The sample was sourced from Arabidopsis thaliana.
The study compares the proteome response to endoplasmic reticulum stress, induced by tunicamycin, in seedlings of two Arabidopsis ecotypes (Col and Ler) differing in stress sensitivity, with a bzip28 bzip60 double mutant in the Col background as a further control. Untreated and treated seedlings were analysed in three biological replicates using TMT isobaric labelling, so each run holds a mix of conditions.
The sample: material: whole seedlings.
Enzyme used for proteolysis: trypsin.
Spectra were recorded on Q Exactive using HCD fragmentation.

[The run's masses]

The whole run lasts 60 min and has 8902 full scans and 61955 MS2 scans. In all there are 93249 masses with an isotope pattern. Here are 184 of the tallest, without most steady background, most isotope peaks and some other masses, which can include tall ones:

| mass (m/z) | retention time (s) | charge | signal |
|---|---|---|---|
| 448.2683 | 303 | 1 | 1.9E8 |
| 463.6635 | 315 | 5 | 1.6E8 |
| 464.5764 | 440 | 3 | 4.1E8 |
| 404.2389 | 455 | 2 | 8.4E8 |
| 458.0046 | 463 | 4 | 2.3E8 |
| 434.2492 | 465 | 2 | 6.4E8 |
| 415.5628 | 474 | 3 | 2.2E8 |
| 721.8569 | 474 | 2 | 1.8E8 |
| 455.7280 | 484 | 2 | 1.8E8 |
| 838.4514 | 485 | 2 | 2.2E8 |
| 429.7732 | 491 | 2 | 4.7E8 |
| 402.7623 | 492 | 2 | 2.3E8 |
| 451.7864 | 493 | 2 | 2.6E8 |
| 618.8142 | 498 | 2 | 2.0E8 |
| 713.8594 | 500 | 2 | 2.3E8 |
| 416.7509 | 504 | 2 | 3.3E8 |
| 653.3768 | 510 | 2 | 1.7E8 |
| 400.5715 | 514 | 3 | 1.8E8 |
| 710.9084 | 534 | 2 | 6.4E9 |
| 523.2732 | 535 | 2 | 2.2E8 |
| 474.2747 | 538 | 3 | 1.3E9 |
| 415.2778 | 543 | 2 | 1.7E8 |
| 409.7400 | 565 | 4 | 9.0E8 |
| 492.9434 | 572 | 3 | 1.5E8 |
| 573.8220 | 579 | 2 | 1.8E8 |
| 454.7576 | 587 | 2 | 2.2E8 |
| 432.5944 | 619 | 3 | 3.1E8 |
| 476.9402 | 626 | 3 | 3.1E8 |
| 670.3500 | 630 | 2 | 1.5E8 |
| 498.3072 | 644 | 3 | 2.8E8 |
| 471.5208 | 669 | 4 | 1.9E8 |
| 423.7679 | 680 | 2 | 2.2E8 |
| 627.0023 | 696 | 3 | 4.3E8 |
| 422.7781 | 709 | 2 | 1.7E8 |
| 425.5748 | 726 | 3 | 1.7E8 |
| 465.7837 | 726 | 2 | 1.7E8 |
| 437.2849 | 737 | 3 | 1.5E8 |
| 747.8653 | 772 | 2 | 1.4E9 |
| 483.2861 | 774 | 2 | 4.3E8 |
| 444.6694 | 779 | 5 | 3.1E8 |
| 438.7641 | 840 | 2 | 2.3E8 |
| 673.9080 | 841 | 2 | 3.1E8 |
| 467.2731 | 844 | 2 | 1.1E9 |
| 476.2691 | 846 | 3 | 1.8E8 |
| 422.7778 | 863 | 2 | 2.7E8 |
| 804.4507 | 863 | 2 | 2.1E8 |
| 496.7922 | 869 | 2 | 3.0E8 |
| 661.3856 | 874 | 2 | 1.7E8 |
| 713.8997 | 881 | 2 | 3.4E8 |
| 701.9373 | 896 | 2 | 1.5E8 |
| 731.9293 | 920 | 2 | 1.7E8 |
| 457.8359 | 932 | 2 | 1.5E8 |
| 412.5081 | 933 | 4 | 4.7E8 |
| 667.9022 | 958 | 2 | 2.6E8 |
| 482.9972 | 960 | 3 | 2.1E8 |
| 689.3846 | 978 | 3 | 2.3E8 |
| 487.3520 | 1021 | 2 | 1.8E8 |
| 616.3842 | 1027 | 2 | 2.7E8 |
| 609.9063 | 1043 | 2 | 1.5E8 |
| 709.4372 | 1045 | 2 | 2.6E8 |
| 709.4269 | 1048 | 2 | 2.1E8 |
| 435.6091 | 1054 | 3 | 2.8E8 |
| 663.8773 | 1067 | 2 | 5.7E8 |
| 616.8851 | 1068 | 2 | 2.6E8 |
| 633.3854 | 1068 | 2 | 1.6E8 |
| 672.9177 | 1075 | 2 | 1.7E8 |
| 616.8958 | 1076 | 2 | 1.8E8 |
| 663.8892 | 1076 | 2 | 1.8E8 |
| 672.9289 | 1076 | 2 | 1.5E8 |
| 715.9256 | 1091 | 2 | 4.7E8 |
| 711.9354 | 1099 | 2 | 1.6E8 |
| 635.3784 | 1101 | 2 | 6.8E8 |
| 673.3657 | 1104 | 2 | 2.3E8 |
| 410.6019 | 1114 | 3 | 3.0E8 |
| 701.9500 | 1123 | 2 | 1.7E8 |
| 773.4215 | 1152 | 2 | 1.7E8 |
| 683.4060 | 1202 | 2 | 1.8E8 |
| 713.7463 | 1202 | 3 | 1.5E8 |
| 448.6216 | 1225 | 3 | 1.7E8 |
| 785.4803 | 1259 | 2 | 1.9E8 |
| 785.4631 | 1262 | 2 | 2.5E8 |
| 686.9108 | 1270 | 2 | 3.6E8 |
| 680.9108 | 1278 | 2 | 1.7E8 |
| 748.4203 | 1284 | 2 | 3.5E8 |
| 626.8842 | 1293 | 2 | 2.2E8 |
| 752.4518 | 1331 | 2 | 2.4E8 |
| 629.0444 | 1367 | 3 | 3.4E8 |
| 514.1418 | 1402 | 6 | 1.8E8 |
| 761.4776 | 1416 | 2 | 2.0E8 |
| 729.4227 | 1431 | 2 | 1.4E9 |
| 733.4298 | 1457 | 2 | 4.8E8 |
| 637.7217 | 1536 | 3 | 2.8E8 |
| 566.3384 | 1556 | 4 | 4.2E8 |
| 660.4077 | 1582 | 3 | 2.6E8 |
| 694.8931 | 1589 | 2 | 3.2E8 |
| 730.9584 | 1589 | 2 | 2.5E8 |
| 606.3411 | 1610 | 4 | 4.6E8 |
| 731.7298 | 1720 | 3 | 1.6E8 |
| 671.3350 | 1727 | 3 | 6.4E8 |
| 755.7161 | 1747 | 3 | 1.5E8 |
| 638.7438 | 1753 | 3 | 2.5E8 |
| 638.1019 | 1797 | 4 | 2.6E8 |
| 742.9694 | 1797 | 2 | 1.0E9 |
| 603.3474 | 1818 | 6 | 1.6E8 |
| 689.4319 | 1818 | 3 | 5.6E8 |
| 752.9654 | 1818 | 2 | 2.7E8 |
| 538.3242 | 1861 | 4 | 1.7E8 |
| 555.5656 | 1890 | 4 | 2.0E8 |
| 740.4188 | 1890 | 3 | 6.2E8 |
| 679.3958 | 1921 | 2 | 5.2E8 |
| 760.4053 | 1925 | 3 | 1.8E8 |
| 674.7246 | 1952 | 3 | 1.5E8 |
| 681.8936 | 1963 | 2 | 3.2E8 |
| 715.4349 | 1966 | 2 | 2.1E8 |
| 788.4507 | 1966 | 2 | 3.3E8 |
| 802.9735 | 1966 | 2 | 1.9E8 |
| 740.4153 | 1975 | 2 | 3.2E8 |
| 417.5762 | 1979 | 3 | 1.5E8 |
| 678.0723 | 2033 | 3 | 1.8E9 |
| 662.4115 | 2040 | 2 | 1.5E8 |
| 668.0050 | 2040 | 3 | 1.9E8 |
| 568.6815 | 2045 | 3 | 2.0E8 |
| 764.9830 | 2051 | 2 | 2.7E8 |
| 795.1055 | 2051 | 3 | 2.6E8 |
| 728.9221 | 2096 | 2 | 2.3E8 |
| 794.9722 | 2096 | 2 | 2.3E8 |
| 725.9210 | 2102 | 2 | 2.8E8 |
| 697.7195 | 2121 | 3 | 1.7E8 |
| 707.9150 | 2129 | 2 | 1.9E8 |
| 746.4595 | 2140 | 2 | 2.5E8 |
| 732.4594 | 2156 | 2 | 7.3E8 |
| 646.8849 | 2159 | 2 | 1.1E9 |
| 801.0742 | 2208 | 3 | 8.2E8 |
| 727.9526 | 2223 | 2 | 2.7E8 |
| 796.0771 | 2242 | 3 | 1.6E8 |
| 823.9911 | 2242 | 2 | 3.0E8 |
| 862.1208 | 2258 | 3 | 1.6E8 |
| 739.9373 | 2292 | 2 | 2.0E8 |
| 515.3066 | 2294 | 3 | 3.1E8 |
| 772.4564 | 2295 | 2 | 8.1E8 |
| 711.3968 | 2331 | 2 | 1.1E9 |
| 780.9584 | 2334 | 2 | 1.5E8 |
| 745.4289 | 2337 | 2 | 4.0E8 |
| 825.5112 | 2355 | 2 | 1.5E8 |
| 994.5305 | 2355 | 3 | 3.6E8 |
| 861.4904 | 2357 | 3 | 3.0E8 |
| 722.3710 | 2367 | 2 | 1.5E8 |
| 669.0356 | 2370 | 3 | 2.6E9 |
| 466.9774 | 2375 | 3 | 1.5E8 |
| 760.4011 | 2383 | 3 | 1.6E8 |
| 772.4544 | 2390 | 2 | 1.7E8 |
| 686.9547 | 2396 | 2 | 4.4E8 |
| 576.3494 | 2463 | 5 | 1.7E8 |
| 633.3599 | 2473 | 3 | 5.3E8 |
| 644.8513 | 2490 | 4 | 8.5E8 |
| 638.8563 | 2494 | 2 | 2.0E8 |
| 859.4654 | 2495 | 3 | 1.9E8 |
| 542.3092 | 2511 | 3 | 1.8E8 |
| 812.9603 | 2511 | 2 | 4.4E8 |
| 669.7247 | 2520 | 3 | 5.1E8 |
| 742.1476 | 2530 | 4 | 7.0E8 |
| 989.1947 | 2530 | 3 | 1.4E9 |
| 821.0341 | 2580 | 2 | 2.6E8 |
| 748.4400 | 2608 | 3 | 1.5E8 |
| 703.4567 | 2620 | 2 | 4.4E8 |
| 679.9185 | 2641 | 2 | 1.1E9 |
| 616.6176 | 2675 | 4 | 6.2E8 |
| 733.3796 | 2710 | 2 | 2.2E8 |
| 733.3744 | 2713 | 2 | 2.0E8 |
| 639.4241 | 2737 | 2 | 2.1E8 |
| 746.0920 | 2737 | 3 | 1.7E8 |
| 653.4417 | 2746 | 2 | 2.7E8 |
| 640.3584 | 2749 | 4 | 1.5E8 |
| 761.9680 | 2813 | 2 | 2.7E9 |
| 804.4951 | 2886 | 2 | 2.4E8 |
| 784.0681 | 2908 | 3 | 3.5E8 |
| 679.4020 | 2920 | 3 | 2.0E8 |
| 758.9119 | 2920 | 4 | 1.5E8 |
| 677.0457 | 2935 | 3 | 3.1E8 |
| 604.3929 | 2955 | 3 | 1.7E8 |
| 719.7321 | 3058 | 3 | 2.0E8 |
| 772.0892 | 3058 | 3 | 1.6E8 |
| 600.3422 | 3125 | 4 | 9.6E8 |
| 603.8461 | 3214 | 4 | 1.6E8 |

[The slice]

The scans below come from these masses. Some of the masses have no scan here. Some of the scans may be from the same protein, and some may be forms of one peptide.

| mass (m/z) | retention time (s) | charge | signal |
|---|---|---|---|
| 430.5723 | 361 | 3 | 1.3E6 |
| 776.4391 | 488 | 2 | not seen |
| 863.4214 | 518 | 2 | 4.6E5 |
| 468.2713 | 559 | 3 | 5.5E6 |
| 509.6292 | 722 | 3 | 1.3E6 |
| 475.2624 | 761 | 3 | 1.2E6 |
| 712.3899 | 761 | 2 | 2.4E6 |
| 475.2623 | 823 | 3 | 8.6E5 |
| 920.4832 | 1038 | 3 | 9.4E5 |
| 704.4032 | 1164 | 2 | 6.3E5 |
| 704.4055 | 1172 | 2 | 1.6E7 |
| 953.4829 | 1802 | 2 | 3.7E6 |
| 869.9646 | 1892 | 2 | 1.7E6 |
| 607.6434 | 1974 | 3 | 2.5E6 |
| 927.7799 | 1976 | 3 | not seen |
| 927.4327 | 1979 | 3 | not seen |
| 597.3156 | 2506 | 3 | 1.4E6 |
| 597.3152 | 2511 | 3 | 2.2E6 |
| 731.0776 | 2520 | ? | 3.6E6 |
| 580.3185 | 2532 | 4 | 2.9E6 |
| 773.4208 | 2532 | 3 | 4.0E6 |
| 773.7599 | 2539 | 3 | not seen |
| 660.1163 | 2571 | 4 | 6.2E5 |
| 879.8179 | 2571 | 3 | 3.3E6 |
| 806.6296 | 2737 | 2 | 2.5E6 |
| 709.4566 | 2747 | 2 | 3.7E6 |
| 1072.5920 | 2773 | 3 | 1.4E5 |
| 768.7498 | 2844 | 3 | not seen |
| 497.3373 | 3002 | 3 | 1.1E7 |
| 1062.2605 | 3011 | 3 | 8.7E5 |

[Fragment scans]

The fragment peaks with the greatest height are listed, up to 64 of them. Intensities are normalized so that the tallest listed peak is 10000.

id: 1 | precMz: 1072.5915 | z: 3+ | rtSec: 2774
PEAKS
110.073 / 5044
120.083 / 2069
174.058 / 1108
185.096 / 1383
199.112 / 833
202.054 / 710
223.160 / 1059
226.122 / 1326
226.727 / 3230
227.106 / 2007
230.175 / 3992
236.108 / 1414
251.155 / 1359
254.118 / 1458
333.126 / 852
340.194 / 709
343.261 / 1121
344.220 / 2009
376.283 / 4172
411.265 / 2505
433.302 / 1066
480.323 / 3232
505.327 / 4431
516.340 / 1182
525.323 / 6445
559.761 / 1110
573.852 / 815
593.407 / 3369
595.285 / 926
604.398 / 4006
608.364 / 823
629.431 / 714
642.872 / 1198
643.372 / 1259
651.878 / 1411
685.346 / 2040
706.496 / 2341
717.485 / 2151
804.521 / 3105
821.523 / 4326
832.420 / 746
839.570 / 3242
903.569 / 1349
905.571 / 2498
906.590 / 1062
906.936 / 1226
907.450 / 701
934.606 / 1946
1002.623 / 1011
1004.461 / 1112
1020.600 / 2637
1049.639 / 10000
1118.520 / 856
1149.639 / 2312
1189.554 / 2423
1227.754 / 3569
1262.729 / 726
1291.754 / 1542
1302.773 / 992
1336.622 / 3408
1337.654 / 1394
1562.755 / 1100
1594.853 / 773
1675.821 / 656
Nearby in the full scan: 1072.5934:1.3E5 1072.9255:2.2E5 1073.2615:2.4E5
Best hit: [TMT6plex]-LHIIDLDPSSVTTGGW[Dioxidation]LEDTSLVEK[TMT6plex]
How sure: strong
Source protein: Tubulin-folding cofactor B (TFCB, Q67Z52)
Fragment ions: {"110.073": "H immonium", "185.096": "int. PS", "223.160": "int. HI-CO", "230.175": "whole tag", "251.155": "int. HI", "333.126": "int. GGW[Dioxidation]", "343.261": "b1", "376.283": "y1", "411.265": "b5++", "480.323": "b2", "505.327": "y2", "525.323": "b7++", "573.852": "b8++", "593.407": "b3", "604.398": "y3", "608.364": "b9-H2O++", "651.878": "b10-H2O++", "706.496": "b4", "717.485": "y4", "804.521": "y5", "821.523": "b5", "905.571": "y6", "906.590": "y6 M+1", "934.606": "b6", "1020.600": "y7", "1049.639": "b7", "1149.639": "y8", "1262.729": "y9", "1594.853": "y12"}

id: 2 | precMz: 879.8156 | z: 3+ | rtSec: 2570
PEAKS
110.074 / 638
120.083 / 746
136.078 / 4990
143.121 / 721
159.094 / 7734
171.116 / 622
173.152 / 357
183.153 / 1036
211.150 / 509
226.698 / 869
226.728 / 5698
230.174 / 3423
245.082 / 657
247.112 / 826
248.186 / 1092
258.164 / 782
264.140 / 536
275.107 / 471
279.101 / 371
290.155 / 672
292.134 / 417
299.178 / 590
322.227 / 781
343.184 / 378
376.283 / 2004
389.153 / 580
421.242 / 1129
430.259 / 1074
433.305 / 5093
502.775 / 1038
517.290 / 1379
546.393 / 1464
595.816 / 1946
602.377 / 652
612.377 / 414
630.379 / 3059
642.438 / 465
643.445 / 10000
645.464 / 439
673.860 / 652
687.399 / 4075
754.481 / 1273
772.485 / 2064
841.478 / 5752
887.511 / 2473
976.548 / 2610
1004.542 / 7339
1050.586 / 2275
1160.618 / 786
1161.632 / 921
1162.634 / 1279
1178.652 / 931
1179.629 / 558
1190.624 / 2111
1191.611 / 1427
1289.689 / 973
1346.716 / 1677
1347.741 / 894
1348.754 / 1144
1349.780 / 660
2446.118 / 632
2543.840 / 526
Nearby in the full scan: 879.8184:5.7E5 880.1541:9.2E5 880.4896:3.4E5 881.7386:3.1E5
Best hit: [TMT6plex]-AESLGPGYWVGIQYDEPLGK[TMT6plex]
How sure: very strong
Source protein: Tubulin-folding cofactor B (TFCB, Q67Z52)
Fragment ions: {"136.078": "Y immonium", "143.121": "int. LG-CO", "159.094": "W immonium", "171.116": "int. LG", "183.153": "int. PL-CO", "211.150": "int. PL", "230.174": "whole tag", "245.082": "int. DE", "264.140": "int. QY-CO", "279.101": "int. YD", "292.134": "int. QY", "299.178": "int. GIQ", "322.227": "y4++", "343.184": "int. WVG", "376.283": "y1", "430.259": "b2", "433.305": "y2", "517.290": "b3", "546.393": "y3", "602.377": "a4", "630.379": "b4", "643.445": "y4", "687.399": "b5", "754.481": "y5-H2O", "772.485": "y5", "841.478": "b7", "887.511": "y6", "976.548": "a8", "1004.542": "b8", "1050.586": "y7", "1161.632": "y8-NH3", "1162.634": "a9", "1178.652": "y8", "1190.624": "b9", "1191.611": "b9 M+1", "1289.689": "b10", "1346.716": "b11", "1347.741": "b11 M+1", "1348.754": "y10", "1349.780": "y10 M+1"}

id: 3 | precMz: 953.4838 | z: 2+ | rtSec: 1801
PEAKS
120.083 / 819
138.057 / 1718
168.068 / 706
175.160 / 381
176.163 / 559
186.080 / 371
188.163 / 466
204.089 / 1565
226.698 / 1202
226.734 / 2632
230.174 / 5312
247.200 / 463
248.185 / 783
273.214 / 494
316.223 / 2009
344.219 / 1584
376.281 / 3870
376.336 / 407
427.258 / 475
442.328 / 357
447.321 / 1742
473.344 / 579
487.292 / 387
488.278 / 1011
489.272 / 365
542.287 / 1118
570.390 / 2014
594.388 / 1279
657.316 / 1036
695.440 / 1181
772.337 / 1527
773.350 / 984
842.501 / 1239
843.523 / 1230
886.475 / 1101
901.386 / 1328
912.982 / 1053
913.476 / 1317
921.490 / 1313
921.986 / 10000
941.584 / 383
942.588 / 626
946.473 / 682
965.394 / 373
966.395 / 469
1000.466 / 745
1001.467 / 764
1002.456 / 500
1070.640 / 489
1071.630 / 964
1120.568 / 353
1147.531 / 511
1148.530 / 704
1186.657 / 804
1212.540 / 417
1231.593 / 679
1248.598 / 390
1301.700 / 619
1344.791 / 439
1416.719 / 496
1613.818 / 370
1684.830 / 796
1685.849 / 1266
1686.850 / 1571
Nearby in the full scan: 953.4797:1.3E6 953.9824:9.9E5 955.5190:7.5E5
Best hit: [TMT6plex]-NM[Oxidation]DDDEVFTFAK[TMT6plex]
How sure: very strong
Source protein: Pyridoxal 5'-phosphate synthase subunit PDX1.3 (PDX13, Q8L940) (or a close relative)
Fragment ions: {"120.083": "F immonium", "230.174": "whole tag", "316.223": "a1", "344.219": "b1", "376.281": "y1", "427.258": "b2-CH4SO", "447.321": "y2", "542.287": "b3-CH4SO", "594.388": "y3", "657.316": "b4-CH4SO", "695.440": "y4", "772.337": "b5-CH4SO", "773.350": "y11-NH3++", "842.501": "y5", "901.386": "b6-CH4SO", "921.490": "precursor-CH4SO++", "941.584": "y6", "965.394": "b6", "1000.466": "b7-CH4SO", "1001.467": "b7-CH4SO M+1", "1002.456": "b7-CH4SO M+2", "1070.640": "y7", "1147.531": "b8-CH4SO", "1148.530": "b8-CH4SO M+1"}

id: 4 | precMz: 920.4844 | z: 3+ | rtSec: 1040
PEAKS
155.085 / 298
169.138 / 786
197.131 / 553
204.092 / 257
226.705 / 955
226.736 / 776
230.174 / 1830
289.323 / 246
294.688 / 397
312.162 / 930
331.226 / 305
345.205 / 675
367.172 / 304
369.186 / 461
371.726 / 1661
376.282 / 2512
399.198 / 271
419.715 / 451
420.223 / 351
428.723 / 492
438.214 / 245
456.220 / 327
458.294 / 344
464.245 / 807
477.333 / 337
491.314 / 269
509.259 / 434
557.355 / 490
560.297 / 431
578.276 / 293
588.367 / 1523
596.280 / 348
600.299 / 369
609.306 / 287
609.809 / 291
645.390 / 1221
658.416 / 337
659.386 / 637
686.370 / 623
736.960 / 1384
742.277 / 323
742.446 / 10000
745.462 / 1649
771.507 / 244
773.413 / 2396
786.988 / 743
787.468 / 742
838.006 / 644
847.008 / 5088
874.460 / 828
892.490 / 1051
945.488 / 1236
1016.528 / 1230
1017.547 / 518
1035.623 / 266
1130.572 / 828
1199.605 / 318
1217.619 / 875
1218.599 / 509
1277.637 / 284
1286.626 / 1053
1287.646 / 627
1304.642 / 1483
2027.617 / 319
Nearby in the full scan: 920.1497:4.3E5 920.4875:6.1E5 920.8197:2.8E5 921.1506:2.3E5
Best hit: [TMT6plex]-TPEETSAANSSPVDGSASVPGPDK[TMT6plex] selected as M+1
How sure: very strong
Source protein: Phosphatidylinositol 3,4,5-trisphosphate 3-phosphatase and protein-tyrosine-phosphatase PTEN2A (PTEN2A, Q9LT75)
Fragment ions: {"155.085": "int. PG", "169.138": "int. PV-CO", "197.131": "int. PV", "230.174": "whole tag", "294.688": "y3++", "312.162": "int. PVD", "331.226": "b1", "367.172": "int. PGPD", "369.186": "int. PVDG", "371.726": "y5++", "376.282": "y1", "399.198": "int. SPVD", "456.220": "int. PVDGS", "491.314": "y2", "588.367": "y3", "645.390": "y4", "686.370": "b4", "742.446": "y5", "874.460": "b6", "945.488": "b7", "1016.528": "b8", "1017.547": "b8 M+1", "1130.572": "b9", "1199.605": "b10-H2O", "1217.619": "b10", "1286.626": "b11-H2O", "1287.646": "b11-H2O M+1", "1304.642": "b11"}

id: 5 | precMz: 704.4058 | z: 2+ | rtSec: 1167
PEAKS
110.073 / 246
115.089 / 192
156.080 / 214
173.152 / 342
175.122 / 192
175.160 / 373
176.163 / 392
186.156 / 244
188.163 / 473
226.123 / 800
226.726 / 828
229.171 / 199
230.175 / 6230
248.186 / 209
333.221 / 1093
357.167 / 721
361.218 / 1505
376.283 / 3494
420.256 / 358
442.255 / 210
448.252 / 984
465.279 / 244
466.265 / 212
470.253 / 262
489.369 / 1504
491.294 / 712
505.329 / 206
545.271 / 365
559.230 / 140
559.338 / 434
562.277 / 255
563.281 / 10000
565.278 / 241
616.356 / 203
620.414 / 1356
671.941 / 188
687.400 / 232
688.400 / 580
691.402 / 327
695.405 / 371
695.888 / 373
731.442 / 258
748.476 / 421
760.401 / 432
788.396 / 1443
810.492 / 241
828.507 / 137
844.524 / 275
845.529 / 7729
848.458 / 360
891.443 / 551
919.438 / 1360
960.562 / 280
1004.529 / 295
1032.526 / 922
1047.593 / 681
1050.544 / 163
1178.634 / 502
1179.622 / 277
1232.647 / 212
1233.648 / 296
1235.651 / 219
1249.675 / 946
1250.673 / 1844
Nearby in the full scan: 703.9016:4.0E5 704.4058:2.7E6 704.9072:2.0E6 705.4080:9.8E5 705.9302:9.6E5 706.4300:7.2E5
Best hit: [TMT6plex]-MSDPQMIK[TMT6plex]
How sure: very strong
Source protein: Pyridoxal 5'-phosphate synthase subunit PDX1.3 (PDX13, Q8L940)
Fragment ions: {"226.123": "int. PQ", "230.175": "whole tag", "333.221": "a1", "357.167": "int. PQM", "361.218": "b1", "376.283": "y1", "420.256": "a2", "448.252": "b2", "470.253": "int. PQMI", "489.369": "y2", "545.271": "b3-H2O", "563.281": "b3", "620.414": "y3", "695.405": "precursor-H2O++", "695.888": "precursor-NH3++", "731.442": "y4-NH3", "748.476": "y4", "760.401": "a5", "788.396": "b5", "828.507": "y5-NH3", "845.529": "y5", "891.443": "a6", "919.438": "b6", "960.562": "y6", "1004.529": "a7", "1032.526": "b7", "1047.593": "y7"}

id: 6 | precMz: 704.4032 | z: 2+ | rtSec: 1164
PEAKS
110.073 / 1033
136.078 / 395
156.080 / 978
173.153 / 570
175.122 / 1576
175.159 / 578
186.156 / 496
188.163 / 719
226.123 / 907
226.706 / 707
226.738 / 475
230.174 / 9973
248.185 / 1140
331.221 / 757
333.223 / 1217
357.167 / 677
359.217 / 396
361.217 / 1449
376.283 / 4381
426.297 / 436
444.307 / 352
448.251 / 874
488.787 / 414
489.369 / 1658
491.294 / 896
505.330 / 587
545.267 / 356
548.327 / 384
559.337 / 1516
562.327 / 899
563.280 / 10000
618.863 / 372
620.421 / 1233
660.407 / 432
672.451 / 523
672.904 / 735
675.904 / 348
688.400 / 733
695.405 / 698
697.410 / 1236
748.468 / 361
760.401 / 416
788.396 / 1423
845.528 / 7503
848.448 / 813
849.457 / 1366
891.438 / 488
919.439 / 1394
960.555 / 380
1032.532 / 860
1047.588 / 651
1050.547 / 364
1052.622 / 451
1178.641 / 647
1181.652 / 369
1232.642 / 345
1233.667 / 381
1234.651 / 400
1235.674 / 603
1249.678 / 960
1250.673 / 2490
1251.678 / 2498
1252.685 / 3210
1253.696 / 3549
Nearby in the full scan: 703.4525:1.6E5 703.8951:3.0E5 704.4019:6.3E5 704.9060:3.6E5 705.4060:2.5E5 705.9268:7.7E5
Same precursor as scan 5 and at about the same time. The peaks in common include scan 5's b6, b7, y1, y2, y4, y5, y6 and y7.
Best hit: [TMT6plex]-MSDPQMIK[TMT6plex]
How sure: very strong
Source protein: Pyridoxal 5'-phosphate synthase subunit PDX1.3 (PDX13, Q8L940)
Fragment ions: {"226.123": "int. PQ", "230.174": "whole tag", "333.223": "a1", "357.167": "int. PQM", "361.217": "b1", "376.283": "y1", "448.251": "b2", "489.369": "y2", "545.267": "b3-H2O", "563.280": "b3", "695.405": "precursor-H2O++", "748.468": "y4", "760.401": "a5", "788.396": "b5", "845.528": "y5", "891.438": "a6", "919.439": "b6", "960.555": "y6", "1032.532": "b7", "1047.588": "y7"}

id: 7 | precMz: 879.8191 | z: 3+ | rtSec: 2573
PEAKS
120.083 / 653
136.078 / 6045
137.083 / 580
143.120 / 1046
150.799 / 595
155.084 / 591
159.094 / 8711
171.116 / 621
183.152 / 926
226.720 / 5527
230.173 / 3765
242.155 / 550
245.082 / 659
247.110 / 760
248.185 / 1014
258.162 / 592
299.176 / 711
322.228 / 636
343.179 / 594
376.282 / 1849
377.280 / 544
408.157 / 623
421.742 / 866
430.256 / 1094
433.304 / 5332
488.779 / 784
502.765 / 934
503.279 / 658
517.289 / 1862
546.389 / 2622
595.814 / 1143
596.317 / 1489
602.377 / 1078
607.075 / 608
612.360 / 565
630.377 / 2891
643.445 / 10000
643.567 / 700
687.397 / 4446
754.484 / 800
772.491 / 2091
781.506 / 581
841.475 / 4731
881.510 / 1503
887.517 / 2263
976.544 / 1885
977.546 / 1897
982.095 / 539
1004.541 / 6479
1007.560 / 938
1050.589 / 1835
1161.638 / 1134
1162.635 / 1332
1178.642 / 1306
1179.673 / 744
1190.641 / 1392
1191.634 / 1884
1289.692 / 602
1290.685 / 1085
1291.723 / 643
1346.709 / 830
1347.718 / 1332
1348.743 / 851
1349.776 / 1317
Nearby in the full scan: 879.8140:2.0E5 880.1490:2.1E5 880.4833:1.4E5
The same precursor as scan 2 and at about the same time. Recurring here: scan 2's y3, y4, y4++, y5, y6, y7, y8 and y10.
Best hit: [TMT6plex]-AESLGPGYWVGIQYDEPLGK[TMT6plex]
How sure: very strong
Source protein: Tubulin-folding cofactor B (TFCB, Q67Z52)
Fragment ions: {"136.078": "Y immonium", "137.083": "Y immonium M+1", "143.120": "int. LG-CO", "155.084": "int. GP", "159.094": "W immonium", "171.116": "int. LG", "230.173": "whole tag", "242.155": "int. IQ", "245.082": "int. DE", "299.176": "int. GIQ", "322.228": "y4++", "343.179": "int. WVG", "376.282": "y1", "377.280": "y1 M+1", "430.256": "b2", "433.304": "y2", "517.289": "b3", "546.389": "y3", "602.377": "a4", "612.360": "b4-H2O", "630.377": "b4", "643.445": "y4", "687.397": "b5", "754.484": "y5-H2O", "772.491": "y5", "841.475": "b7", "887.517": "y6", "976.544": "a8", "977.546": "a8 M+1", "1004.541": "b8", "1050.589": "y7", "1178.642": "y8", "1289.692": "b10", "1291.723": "y9", "1346.709": "b11", "1347.718": "b11 M+1", "1348.743": "y10"}

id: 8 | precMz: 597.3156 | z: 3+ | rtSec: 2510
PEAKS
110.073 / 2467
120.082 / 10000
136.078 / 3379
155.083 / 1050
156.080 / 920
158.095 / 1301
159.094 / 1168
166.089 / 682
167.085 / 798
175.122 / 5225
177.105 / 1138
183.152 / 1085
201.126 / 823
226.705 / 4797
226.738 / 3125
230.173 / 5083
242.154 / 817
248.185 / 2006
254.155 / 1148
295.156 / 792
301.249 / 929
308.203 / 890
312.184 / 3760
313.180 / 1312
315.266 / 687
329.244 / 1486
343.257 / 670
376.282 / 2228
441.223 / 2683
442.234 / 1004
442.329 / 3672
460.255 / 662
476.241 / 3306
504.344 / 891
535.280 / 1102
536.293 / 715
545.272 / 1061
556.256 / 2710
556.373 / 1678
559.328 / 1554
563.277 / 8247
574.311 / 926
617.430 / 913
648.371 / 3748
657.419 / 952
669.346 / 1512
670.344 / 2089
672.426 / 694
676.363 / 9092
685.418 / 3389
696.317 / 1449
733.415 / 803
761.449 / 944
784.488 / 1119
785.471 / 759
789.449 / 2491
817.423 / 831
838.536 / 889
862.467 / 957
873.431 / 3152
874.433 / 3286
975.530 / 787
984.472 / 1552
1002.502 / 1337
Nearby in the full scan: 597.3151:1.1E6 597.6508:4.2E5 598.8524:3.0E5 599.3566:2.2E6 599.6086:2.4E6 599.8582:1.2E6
Best hit: [TMT6plex]-MDSLLQGFLDEHR
How sure: very strong
Source protein: CYP81H1 (AXX17_At4g42530, A0A178UXM7)
Fragment ions: {"110.073": "H immonium", "120.082": "F immonium", "158.095": "y1-NH3", "175.122": "y1", "201.126": "int. SL", "230.173": "whole tag", "242.154": "int. LQ", "295.156": "y2-NH3", "312.184": "y2", "441.223": "y3", "442.234": "y3 M+1", "476.241": "b2", "535.280": "a3", "536.293": "a3 M+1", "545.272": "b3-H2O", "556.256": "y4", "563.277": "b3", "648.371": "a4", "669.346": "y5", "676.363": "b4", "761.449": "a5", "789.449": "b5", "873.431": "y7", "874.433": "y7 M+1", "984.472": "y8-NH3"}

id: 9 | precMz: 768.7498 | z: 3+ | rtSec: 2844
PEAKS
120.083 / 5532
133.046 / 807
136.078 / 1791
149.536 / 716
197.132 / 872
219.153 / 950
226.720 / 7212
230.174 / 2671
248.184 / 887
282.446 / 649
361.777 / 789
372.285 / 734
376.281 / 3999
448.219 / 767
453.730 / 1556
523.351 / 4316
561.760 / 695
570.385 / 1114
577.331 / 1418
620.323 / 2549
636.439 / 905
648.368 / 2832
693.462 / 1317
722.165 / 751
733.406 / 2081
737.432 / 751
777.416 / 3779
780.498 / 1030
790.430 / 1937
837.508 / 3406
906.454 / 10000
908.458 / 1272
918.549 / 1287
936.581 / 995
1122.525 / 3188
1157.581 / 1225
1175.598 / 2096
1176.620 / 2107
Best hit: [TMT6plex]-MMQLGC[Carbamidomethyl]DGVFVGSGIFK[TMT6plex]
How sure: very strong
Source protein: Pyridoxal 5'-phosphate synthase subunit PDX1.3 (PDX13, Q8L940)
Fragment ions: {"120.083": "F immonium", "133.046": "C(cam) immonium", "230.174": "whole tag", "376.281": "y1", "523.351": "y2", "620.323": "b3", "636.439": "y3", "693.462": "y4", "733.406": "b4", "777.416": "y13-H2O++", "780.498": "y5", "790.430": "b5", "837.508": "y6", "936.581": "y7", "1122.525": "b8"}

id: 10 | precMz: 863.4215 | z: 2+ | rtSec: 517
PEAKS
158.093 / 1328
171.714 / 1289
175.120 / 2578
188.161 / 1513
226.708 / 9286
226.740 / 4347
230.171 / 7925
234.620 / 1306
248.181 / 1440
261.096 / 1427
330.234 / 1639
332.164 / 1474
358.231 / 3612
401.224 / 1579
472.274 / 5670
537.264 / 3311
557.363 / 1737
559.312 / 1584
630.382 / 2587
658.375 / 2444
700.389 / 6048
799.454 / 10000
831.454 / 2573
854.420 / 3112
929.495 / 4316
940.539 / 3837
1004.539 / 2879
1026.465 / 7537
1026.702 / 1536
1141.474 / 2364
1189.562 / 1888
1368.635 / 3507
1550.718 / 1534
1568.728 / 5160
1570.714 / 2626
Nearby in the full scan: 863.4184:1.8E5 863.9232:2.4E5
Best hit: [TMT6plex]-QNIDTQMETSSSR
How sure: strong
Source protein: CYP81H1 (AXX17_At4g42530, A0A178UXM7)
Fragment ions: {"158.093": "y1-NH3", "175.120": "y1", "230.171": "whole tag", "261.096": "int. ME", "330.234": "a1", "332.164": "y3-NH3", "358.231": "b1", "472.274": "b2", "537.264": "y5", "557.363": "a3", "700.389": "b4", "854.420": "precursor-H2O++", "929.495": "b6", "1026.465": "y9", "1141.474": "y10", "1189.562": "b8", "1368.635": "y12"}

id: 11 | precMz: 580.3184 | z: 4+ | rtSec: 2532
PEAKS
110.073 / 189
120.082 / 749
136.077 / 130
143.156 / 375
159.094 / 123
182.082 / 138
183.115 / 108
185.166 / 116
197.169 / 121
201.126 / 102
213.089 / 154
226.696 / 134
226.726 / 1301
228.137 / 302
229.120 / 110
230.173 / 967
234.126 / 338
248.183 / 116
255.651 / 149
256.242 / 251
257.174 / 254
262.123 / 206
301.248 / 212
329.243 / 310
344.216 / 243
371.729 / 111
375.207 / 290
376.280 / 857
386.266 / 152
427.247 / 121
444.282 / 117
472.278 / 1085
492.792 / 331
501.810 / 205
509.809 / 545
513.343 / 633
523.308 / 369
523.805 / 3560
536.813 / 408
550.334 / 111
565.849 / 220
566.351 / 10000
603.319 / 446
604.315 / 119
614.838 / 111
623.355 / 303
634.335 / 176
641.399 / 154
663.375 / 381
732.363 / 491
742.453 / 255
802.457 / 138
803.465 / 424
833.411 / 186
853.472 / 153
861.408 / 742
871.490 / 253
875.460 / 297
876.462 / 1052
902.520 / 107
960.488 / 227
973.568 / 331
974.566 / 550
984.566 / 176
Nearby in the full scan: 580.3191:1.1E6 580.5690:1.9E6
Best hit: [TMT6plex]-NQMEEVINFLETQHK[TMT6plex]
How sure: very strong
Source protein: Phosphatidylinositol 3,4,5-trisphosphate 3-phosphatase and protein-tyrosine-phosphatase PTEN2A (PTEN2A, Q9LT75)
Fragment ions: {"110.073": "H immonium", "120.082": "F immonium", "230.173": "whole tag", "257.174": "y2++", "344.216": "b1", "371.729": "y4++", "375.207": "int. INF", "376.280": "y1", "427.247": "y5-H2O++", "444.282": "a2", "472.278": "b2", "492.792": "y6++", "513.343": "y2", "603.319": "b3", "604.315": "b3 M+1", "614.838": "y8-NH3++", "623.355": "y8++", "641.399": "y3", "732.363": "b4", "742.453": "y4", "833.411": "a5", "853.472": "y5-H2O", "861.408": "b5", "871.490": "y5", "960.488": "b6", "984.566": "y6"}

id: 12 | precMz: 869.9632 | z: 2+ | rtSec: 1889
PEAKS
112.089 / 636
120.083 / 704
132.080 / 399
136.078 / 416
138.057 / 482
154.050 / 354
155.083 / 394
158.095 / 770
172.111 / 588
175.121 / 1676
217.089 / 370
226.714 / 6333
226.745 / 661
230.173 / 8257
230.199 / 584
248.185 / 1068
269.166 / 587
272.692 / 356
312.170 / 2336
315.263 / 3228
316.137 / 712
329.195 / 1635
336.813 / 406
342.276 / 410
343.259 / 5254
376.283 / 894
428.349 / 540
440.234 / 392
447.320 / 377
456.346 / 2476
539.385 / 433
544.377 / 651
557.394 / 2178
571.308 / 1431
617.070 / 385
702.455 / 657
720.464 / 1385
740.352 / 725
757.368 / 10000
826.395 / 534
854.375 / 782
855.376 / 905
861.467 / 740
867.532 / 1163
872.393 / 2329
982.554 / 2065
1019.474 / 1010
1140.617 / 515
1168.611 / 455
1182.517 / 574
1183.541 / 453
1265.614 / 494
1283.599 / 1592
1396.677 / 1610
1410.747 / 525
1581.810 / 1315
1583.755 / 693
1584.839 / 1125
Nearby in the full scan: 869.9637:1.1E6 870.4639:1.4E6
Best hit: [TMT6plex]-ILTYFN[Deamidated]GENQPGR
How sure: very strong
Source protein: Phosphatidylinositol 3,4,5-trisphosphate 3-phosphatase and protein-tyrosine-phosphatase PTEN2A (PTEN2A, Q9LT75)
Fragment ions: {"112.089": "R-NH3 immonium", "120.083": "F immonium", "136.078": "Y immonium", "155.083": "int. PG", "158.095": "y1-NH3", "175.121": "y1", "230.173": "whole tag", "312.170": "y3-NH3", "315.263": "a1", "329.195": "y3", "343.259": "b1", "428.349": "a2", "440.234": "y4-NH3", "456.346": "b2", "539.385": "b3-H2O", "557.394": "b3", "571.308": "y5", "702.455": "b4-H2O", "720.464": "b4", "740.352": "y7-NH3", "757.368": "y7", "854.375": "y8-H2O", "855.376": "y8-NH3", "861.467": "precursor-NH3++", "867.532": "b5", "872.393": "y8", "982.554": "b6", "1019.474": "y9", "1140.617": "a8", "1168.611": "b8", "1182.517": "y10", "1265.614": "b9-NH3", "1283.599": "y11", "1396.677": "y12", "1410.747": "b10"}

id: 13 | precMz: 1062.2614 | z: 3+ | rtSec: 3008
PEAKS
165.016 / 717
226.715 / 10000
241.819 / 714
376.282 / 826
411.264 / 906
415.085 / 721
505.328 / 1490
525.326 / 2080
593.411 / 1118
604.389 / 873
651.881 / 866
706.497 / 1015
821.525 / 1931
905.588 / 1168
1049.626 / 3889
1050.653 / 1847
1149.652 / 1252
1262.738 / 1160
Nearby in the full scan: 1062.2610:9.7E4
Best hit: [TMT6plex]-LHIIDLDPSSVTTGGWLEDTSLVEK[TMT6plex] selected as M+1
How sure: strong
Source protein: Tubulin-folding cofactor B (TFCB, Q67Z52)
Fragment ions: {"376.282": "y1", "411.264": "b5++", "505.328": "y2", "525.326": "b7++", "593.411": "b3", "604.389": "y3", "651.881": "b10-H2O++", "706.497": "b4", "821.525": "b5", "905.588": "y6", "1049.626": "b7", "1149.652": "y8", "1262.738": "y9"}

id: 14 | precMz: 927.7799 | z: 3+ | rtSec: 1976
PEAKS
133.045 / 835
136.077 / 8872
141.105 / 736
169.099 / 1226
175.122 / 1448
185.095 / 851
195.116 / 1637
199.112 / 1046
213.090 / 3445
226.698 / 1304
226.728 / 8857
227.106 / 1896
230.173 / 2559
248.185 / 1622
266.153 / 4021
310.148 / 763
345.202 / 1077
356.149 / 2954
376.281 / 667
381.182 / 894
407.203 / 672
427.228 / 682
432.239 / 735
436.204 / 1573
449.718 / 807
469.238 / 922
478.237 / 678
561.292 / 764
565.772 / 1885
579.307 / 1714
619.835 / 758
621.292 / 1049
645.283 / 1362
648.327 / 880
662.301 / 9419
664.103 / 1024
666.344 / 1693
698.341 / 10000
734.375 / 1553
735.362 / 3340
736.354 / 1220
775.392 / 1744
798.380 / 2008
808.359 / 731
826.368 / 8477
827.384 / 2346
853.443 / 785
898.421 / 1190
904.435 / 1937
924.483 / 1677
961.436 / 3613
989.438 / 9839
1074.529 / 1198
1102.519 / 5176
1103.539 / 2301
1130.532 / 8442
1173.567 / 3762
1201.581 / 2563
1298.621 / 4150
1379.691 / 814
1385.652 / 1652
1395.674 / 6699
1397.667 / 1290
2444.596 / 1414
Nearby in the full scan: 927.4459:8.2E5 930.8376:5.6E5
Best hit: [TMT6plex]-DSFSC[Carbamidomethyl]YIAPDPPAPEEIPETC[Carbamidomethyl]R selected as M+1
How sure: very strong
Source protein: 1-aminocyclopropane-1-carboxylate oxidase homolog 12 (At5g59540, Q9LTH7)
Fragment ions: {"133.045": "C(cam) immonium", "136.077": "Y immonium", "141.105": "int. AP-CO", "169.099": "int. AP", "175.122": "y1", "185.095": "int. PD-CO", "195.116": "int. PP", "199.112": "int. PE-CO", "213.090": "int. PD", "227.106": "int. PE", "230.173": "whole tag", "266.153": "int. PPA", "310.148": "int. PDP", "345.202": "b1", "356.149": "int. PEE", "381.182": "int. APDP", "407.203": "int. PDPP", "432.239": "b2", "436.204": "y3", "469.238": "int. PEEI", "478.237": "int. PDPPA", "561.292": "b3-H2O", "565.772": "y9++", "579.307": "b3", "621.292": "int. PPAPEE", "645.283": "y5-NH3", "648.327": "b4-H2O", "662.301": "y5", "666.344": "b4", "698.341": "y12++", "775.392": "y6", "798.380": "a5", "808.359": "b5-H2O", "826.368": "b5", "827.384": "b5 M+1", "904.435": "y7", "961.436": "a6", "989.438": "b6", "1074.529": "a7", "1102.519": "b7", "1103.539": "b7 M+1", "1130.532": "y9", "1173.567": "b8", "1201.581": "y10", "1298.621": "y11", "1385.652": "b10", "1395.674": "y12"}

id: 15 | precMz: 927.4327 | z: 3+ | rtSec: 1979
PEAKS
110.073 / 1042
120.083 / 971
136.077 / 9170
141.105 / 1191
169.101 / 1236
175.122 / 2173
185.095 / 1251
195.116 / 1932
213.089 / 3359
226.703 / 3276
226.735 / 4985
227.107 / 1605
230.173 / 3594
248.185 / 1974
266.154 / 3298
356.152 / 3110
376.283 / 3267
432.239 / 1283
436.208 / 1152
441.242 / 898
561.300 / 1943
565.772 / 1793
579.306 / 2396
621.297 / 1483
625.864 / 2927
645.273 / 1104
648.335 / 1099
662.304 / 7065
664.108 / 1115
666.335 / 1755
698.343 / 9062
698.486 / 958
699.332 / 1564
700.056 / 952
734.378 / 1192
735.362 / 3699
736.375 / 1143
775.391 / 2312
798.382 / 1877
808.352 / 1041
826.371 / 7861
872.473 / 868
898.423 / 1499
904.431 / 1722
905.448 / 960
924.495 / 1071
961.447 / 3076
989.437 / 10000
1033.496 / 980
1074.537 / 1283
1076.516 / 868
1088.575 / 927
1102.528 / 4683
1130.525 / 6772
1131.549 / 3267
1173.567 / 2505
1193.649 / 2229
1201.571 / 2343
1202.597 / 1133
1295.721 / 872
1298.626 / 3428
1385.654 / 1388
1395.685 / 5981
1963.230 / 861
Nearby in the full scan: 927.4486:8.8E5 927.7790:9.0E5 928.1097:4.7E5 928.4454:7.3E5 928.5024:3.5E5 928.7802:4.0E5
Best hit: [TMT6plex]-DSFSC[Carbamidomethyl]YIAPDPPAPEEIPETC[Carbamidomethyl]R
How sure: strong
Source protein: 1-aminocyclopropane-1-carboxylate oxidase homolog 12 (At5g59540, Q9LTH7)
Fragment ions: {"120.083": "F immonium", "136.077": "Y immonium", "141.105": "int. AP-CO", "169.101": "int. AP", "175.122": "y1", "185.095": "int. PD-CO", "195.116": "int. PP", "213.089": "int. PD", "227.107": "int. PE", "230.173": "whole tag", "266.154": "int. PPA", "356.152": "int. PEE", "432.239": "b2", "436.208": "y3", "441.242": "int. IPET", "561.300": "b3-H2O", "565.772": "y9++", "579.306": "b3", "621.297": "int. PPAPEE", "645.273": "y5-NH3", "648.335": "b4-H2O", "662.304": "y5", "666.335": "b4", "698.343": "y12++", "775.391": "y6", "798.382": "a5", "808.352": "b5-H2O", "826.371": "b5", "904.431": "y7", "905.448": "y7 M+1", "961.447": "a6", "989.437": "b6", "1033.496": "y8", "1074.537": "a7", "1102.528": "b7", "1130.525": "y9", "1173.567": "b8", "1201.571": "y10", "1298.626": "y11", "1385.654": "b10", "1395.685": "y12"}

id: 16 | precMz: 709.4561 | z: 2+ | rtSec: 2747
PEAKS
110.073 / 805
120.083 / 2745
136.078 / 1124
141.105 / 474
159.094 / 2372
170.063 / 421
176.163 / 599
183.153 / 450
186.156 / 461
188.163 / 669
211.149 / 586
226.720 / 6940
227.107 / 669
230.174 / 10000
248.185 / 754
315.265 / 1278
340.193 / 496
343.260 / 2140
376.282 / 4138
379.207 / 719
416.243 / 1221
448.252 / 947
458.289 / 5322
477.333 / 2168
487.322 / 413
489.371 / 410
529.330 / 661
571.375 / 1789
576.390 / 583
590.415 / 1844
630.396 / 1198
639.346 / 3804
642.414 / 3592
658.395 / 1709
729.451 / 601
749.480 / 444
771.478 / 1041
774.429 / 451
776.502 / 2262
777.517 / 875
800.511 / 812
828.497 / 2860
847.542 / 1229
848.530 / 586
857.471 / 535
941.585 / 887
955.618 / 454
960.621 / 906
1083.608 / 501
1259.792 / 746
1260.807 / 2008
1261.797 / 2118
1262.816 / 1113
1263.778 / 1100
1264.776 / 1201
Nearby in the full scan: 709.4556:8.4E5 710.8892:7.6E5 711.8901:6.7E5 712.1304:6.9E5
Best hit: [TMT6plex]-LDLAWLTK[TMT6plex]
How sure: very strong
Source protein: Alpha/beta-Hydrolases superfamily protein (MHK10.17, F4IN30)
Fragment ions: {"159.094": "W immonium", "230.174": "whole tag", "315.265": "a1", "343.260": "b1", "376.282": "y1", "458.289": "b2", "477.333": "y2", "529.330": "y7-H2O++", "571.375": "b3", "590.415": "y3", "642.414": "b4", "776.502": "y4", "777.517": "y4 M+1", "800.511": "a5", "828.497": "b5", "847.542": "y5", "941.585": "b6", "960.621": "y6"}

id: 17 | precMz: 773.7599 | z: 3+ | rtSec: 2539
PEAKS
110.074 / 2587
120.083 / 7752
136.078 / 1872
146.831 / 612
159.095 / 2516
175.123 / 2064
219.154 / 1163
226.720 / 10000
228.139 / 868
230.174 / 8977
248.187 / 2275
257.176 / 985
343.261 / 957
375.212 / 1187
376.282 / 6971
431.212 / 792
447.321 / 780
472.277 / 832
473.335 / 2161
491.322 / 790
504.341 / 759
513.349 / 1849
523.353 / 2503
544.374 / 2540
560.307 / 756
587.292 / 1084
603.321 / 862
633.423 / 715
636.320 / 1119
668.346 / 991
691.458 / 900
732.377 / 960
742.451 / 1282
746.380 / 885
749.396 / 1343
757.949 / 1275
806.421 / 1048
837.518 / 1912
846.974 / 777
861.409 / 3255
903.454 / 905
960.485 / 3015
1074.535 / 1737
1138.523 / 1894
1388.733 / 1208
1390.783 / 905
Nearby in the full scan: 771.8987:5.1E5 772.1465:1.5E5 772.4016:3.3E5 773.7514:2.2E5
Best hit: [TMT6plex]-NQMEEVINFLETQHK[TMT6plex] selected as M+1
How sure: strong
Source protein: Phosphatidylinositol 3,4,5-trisphosphate 3-phosphatase and protein-tyrosine-phosphatase PTEN2A (PTEN2A, Q9LT75)
Fragment ions: {"110.074": "H immonium", "120.083": "F immonium", "230.174": "whole tag", "257.176": "y2++", "375.212": "int. INF", "376.282": "y1", "472.277": "b2", "513.349": "y2", "603.321": "b3", "732.377": "b4", "742.451": "y4", "861.409": "b5", "960.485": "b6"}

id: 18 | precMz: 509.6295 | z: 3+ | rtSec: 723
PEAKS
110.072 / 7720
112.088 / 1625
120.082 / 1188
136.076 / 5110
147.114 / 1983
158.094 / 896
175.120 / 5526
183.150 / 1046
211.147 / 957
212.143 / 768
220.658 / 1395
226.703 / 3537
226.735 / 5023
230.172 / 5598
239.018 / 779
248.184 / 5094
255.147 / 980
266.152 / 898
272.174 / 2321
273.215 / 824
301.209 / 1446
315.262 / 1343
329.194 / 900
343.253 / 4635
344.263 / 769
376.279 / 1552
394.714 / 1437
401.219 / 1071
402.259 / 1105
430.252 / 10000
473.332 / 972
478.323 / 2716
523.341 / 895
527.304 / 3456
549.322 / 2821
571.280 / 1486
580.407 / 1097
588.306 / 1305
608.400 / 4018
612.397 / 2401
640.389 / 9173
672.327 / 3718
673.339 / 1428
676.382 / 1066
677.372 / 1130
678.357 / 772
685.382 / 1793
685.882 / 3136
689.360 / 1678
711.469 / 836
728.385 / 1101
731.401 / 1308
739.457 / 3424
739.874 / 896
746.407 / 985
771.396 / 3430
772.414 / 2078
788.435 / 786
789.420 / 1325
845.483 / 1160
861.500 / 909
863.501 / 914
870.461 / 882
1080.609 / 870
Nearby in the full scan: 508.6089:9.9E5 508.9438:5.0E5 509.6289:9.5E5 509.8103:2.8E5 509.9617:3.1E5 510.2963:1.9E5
Best hit: [TMT6plex]-AEPLVVTC[Carbamidomethyl]RPR
How sure: strong
Source protein: CYP81H1 (AXX17_At4g42530, A0A178UXM7)
Fragment ions: {"112.088": "R-NH3 immonium", "158.094": "y1-NH3", "175.120": "y1", "183.150": "int. PL-CO", "211.147": "int. PL", "230.172": "whole tag", "255.147": "y2-NH3", "272.174": "y2", "273.215": "a1", "301.209": "b1", "394.714": "y6++", "402.259": "a2", "430.252": "b2", "527.304": "b3", "549.322": "y9++", "571.280": "y4-NH3", "588.306": "y4", "612.397": "a4", "640.389": "b4", "672.327": "y5-NH3", "673.339": "y5-NH3 M+1", "689.360": "y5", "711.469": "a5", "739.457": "b5", "771.396": "y6-NH3", "870.461": "y7-NH3", "1080.609": "y9-NH3"}

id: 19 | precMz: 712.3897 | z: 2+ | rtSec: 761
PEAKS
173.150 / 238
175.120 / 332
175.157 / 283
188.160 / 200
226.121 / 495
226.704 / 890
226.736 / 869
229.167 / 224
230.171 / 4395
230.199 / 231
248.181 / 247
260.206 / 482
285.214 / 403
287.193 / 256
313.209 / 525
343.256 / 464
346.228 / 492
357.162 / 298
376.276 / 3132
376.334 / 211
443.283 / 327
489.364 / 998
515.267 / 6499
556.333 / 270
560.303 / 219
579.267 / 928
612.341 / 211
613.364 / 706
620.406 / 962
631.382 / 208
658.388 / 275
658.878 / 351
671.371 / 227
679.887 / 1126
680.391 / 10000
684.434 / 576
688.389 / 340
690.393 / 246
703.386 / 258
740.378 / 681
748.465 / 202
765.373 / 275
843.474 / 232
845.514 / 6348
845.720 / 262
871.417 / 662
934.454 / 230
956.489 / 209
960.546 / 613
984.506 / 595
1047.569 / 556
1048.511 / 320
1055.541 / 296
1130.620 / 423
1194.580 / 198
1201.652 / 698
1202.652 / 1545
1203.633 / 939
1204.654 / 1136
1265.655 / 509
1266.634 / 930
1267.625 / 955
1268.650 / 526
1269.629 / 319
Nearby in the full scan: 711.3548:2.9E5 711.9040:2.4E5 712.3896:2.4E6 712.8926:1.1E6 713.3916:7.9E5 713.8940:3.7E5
Against scan 5, the neutral mass is about 15.97 Da heavier. Shared peaks include that scan's y1, y2, y3, y4, y5, y6 and y7. Shifted by that mass: that scan's b7 to 1048.511.
Best hit: [TMT6plex]-M[Oxidation]SDPQMIK[TMT6plex]
How sure: strong
Source protein: Pyridoxal 5'-phosphate synthase subunit PDX1.3 (PDX13, Q8L940)
Fragment ions: {"230.171": "whole tag", "357.162": "int. PQM", "376.276": "y1", "489.364": "y2", "515.267": "b3-CH4SO", "579.267": "b3", "620.406": "y3", "680.391": "precursor-CH4SO++", "703.386": "precursor-H2O++", "740.378": "b5-CH4SO", "748.465": "y4", "845.514": "y5", "871.417": "b6-CH4SO", "960.546": "y6", "984.506": "b7-CH4SO", "1047.569": "y7", "1048.511": "b7"}

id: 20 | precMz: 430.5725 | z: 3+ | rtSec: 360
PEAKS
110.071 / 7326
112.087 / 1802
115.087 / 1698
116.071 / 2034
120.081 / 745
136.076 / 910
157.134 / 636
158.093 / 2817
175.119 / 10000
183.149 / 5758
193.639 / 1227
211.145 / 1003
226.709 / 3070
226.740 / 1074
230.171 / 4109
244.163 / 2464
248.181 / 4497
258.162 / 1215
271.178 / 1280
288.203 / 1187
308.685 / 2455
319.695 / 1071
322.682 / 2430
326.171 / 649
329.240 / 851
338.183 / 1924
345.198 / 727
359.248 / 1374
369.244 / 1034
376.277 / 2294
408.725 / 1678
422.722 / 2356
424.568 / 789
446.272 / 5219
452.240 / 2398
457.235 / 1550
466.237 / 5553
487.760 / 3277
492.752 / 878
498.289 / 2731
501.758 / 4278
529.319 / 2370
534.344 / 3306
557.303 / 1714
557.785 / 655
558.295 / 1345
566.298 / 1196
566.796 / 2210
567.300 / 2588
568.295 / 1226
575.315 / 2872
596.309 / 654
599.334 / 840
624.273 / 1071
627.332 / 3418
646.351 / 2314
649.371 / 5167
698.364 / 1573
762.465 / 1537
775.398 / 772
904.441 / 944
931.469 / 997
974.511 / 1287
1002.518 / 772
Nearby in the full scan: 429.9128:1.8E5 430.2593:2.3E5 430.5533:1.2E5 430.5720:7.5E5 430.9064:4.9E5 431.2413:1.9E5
Best hit: [TMT6plex]-REEAESALR
How sure: strong
Source protein: Zinc finger CCCH domain-containing protein 41 (At3g27700, Q9LVX1)
Fragment ions: {"112.087": "R-NH3 immonium", "158.093": "y1-NH3", "175.119": "y1", "193.639": "b1++", "230.171": "whole tag", "258.162": "b2++", "271.178": "y2-NH3", "288.203": "y2", "322.682": "b3++", "422.722": "b5++", "424.568": "precursor-H2O+++", "446.272": "y4", "457.235": "b6-H2O++", "466.237": "b6++", "492.752": "b7-H2O++", "498.289": "b2-NH3", "501.758": "b7++", "557.303": "y5-H2O", "558.295": "b8++", "575.315": "y5", "627.332": "b3-NH3", "646.351": "y6", "698.364": "b4-NH3", "775.398": "y7", "904.441": "y8", "931.469": "b6", "974.511": "a7", "1002.518": "b7"}

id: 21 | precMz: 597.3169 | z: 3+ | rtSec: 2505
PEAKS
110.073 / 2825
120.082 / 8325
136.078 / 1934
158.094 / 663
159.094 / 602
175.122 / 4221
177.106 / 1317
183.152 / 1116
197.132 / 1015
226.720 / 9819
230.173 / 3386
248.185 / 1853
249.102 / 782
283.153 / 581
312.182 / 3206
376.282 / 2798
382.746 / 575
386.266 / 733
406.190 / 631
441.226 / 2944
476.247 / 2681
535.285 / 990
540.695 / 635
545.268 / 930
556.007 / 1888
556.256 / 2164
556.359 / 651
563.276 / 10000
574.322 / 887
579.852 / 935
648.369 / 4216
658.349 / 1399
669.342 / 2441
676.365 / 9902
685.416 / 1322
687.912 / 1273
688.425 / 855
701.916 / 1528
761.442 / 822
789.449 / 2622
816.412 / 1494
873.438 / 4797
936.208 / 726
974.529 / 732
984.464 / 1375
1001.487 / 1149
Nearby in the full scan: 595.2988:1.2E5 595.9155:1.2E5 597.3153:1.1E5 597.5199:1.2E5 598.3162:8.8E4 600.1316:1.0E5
Same precursor as scan 8 and at about the same time. Shared peaks include scan 8's b4, b5, y1, y2, y3, y4, y5 and y7.
Best hit: [TMT6plex]-MDSLLQGFLDEHR
How sure: very strong
Source protein: CYP81H1 (AXX17_At4g42530, A0A178UXM7)
Fragment ions: {"110.073": "H immonium", "120.082": "F immonium", "158.094": "y1-NH3", "175.122": "y1", "230.173": "whole tag", "312.182": "y2", "441.226": "y3", "476.247": "b2", "535.285": "a3", "545.268": "b3-H2O", "556.256": "y4", "563.276": "b3", "648.369": "a4", "658.349": "b4-H2O", "669.342": "y5", "676.365": "b4", "789.449": "b5", "816.412": "y6", "873.438": "y7", "974.529": "b7", "984.464": "y8-NH3", "1001.487": "y8"}

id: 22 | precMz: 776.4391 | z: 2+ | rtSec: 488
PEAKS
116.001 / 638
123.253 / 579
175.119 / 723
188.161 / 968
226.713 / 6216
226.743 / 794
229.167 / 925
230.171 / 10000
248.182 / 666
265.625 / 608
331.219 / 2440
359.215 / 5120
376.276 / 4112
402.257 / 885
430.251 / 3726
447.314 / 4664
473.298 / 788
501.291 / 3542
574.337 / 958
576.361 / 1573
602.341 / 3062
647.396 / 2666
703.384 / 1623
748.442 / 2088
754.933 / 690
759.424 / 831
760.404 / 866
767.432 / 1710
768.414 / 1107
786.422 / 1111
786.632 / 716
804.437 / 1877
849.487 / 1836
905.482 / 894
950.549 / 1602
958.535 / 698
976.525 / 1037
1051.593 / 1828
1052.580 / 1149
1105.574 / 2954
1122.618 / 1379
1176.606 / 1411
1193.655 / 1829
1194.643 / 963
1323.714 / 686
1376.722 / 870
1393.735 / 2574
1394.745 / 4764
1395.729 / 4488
Best hit: [TMT6plex]-EAATTTTAEAK[TMT6plex]
How sure: very strong
Source protein: Probable serine/threonine-protein kinase At1g54610 (At1g54610, Q9ZVM9)
Fragment ions: {"230.171": "whole tag", "331.219": "a1", "359.215": "b1", "376.276": "y1", "402.257": "a2", "430.251": "b2", "447.314": "y2", "473.298": "a3", "501.291": "b3", "574.337": "a4", "576.361": "y3", "602.341": "b4", "647.396": "y4", "703.384": "b5", "748.442": "y5", "767.432": "precursor-H2O++", "786.422": "b6-H2O", "804.437": "b6", "849.487": "y6", "905.482": "b7", "950.549": "y7", "976.525": "b8", "1051.593": "y8", "1052.580": "y8 M+1", "1105.574": "b9", "1122.618": "y9", "1176.606": "b10", "1193.655": "y10", "1194.643": "y10 M+1"}

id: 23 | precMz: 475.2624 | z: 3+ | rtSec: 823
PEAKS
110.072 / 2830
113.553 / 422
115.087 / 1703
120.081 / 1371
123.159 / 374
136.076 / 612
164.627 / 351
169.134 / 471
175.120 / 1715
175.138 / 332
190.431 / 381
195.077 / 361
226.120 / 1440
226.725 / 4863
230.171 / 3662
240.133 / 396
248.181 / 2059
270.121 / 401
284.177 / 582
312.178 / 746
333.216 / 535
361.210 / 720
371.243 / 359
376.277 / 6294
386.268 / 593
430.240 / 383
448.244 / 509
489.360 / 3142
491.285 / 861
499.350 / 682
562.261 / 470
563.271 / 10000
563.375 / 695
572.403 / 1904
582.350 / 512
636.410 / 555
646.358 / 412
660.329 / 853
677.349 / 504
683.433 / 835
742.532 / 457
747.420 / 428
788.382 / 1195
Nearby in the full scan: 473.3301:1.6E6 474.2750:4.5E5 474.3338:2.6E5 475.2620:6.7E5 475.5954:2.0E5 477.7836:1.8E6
Compared with scan 5, this peptide measures about 15.97 Da heavier. The peaks in common include that scan's b1, b2, b3, b5, y1 and y2.
Best hit: [TMT6plex]-MSDPQM[Oxidation]IK[TMT6plex]
How sure: strong
Source protein: Pyridoxal 5'-phosphate synthase subunit PDX1.3 (PDX13, Q8L940)
Fragment ions: {"226.120": "int. PQ", "230.171": "whole tag", "333.216": "a1", "361.210": "b1", "376.277": "y1", "448.244": "b2", "489.360": "y2", "563.271": "b3", "572.403": "y3-CH4SO", "660.329": "b4", "788.382": "b5"}

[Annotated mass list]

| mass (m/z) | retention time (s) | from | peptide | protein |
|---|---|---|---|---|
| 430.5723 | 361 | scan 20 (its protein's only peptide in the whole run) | [TMT6plex]-REEAESALR | At3g27700 (rests on one peptide) |
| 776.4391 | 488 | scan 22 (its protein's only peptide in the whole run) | [TMT6plex]-EAATTTTAEAK[TMT6plex] | At1g54610 (rests on one peptide) |
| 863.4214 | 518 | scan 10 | [TMT6plex]-QNIDTQMETSSSR | CYP81H1 (A0A178UXM7) |
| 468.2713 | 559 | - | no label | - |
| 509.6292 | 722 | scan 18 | [TMT6plex]-AEPLVVTC[Carbamidomethyl]RPR | CYP81H1 (A0A178UXM7) |
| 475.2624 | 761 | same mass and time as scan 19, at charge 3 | [TMT6plex]-M[Oxidation]SDPQMIK[TMT6plex] | PDX13 |
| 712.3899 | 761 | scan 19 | [TMT6plex]-M[Oxidation]SDPQMIK[TMT6plex] | PDX13 |
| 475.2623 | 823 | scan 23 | [TMT6plex]-MSDPQM[Oxidation]IK[TMT6plex] | PDX13 |
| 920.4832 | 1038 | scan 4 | [TMT6plex]-TPEETSAANSSPVDGSASVPGPDK[TMT6plex] selected as M+1 | PTEN2A |
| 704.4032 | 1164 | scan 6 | [TMT6plex]-MSDPQMIK[TMT6plex] | PDX13 |
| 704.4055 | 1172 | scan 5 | [TMT6plex]-MSDPQMIK[TMT6plex] | PDX13 |
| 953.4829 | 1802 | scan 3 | [TMT6plex]-NM[Oxidation]DDDEVFTFAK[TMT6plex] | PDX13 (or a close relative) |
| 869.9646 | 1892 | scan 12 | [TMT6plex]-ILTYFN[Deamidated]GENQPGR | PTEN2A |
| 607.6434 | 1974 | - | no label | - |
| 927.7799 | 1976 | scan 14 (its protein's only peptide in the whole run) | [TMT6plex]-DSFSC[Carbamidomethyl]YIAPDPPAPEEIPETC[Carbamidomethyl]R selected as M+1 | At5g59540 (rests on one peptide) |
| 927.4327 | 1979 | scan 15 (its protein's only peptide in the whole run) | [TMT6plex]-DSFSC[Carbamidomethyl]YIAPDPPAPEEIPETC[Carbamidomethyl]R | At5g59540 (rests on one peptide) |
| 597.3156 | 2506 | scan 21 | [TMT6plex]-MDSLLQGFLDEHR | CYP81H1 (A0A178UXM7) |
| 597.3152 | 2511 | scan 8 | [TMT6plex]-MDSLLQGFLDEHR | CYP81H1 (A0A178UXM7) |
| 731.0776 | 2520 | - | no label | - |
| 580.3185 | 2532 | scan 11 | [TMT6plex]-NQMEEVINFLETQHK[TMT6plex] | PTEN2A |
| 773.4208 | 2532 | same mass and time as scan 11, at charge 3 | [TMT6plex]-NQMEEVINFLETQHK[TMT6plex] | PTEN2A |
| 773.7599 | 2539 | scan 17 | [TMT6plex]-NQMEEVINFLETQHK[TMT6plex] selected as M+1 | PTEN2A |
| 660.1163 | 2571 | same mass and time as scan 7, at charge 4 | [TMT6plex]-AESLGPGYWVGIQYDEPLGK[TMT6plex] | TFCB |
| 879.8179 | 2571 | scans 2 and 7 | [TMT6plex]-AESLGPGYWVGIQYDEPLGK[TMT6plex] | TFCB |
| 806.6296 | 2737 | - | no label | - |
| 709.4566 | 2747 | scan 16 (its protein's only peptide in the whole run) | [TMT6plex]-LDLAWLTK[TMT6plex] | MHK10.17 (rests on one peptide) |
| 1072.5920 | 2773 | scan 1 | [TMT6plex]-LHIIDLDPSSVTTGGW[Dioxidation]LEDTSLVEK[TMT6plex] | TFCB |
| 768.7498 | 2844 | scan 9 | [TMT6plex]-MMQLGC[Carbamidomethyl]DGVFVGSGIFK[TMT6plex] | PDX13 |
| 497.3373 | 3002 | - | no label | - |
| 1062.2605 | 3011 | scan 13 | [TMT6plex]-LHIIDLDPSSVTTGGWLEDTSLVEK[TMT6plex] selected as M+1 | TFCB |

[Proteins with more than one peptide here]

- Scans 1, 2, 7 and 13: 2 peptides of Tubulin-folding cofactor B (TFCB, Q67Z52). These scans cover residues 89-113 and 182-201 of its 243 residues.
- Scans 3, 5, 6, 9, 19 and 23: 3 peptides of Pyridoxal 5'-phosphate synthase subunit PDX1.3 (PDX13, Q8L940). These scans cover residues 77-84, 192-203 and 240-256 of its 309 residues. 1 of the peptides could also come from a close relative.
- Scans 4, 11, 12 and 17: 3 peptides of Phosphatidylinositol 3,4,5-trisphosphate 3-phosphatase and protein-tyrosine-phosphatase PTEN2A (PTEN2A, Q9LT75). These scans cover residues 187-201, 320-332 and 474-497 of its 611 residues.
- Scans 8, 10, 18 and 21: 3 peptides of CYP81H1 (AXX17_At4g42530, A0A178UXM7). These scans cover residues 251-263, 333-345 and 490-500 of its 518 residues.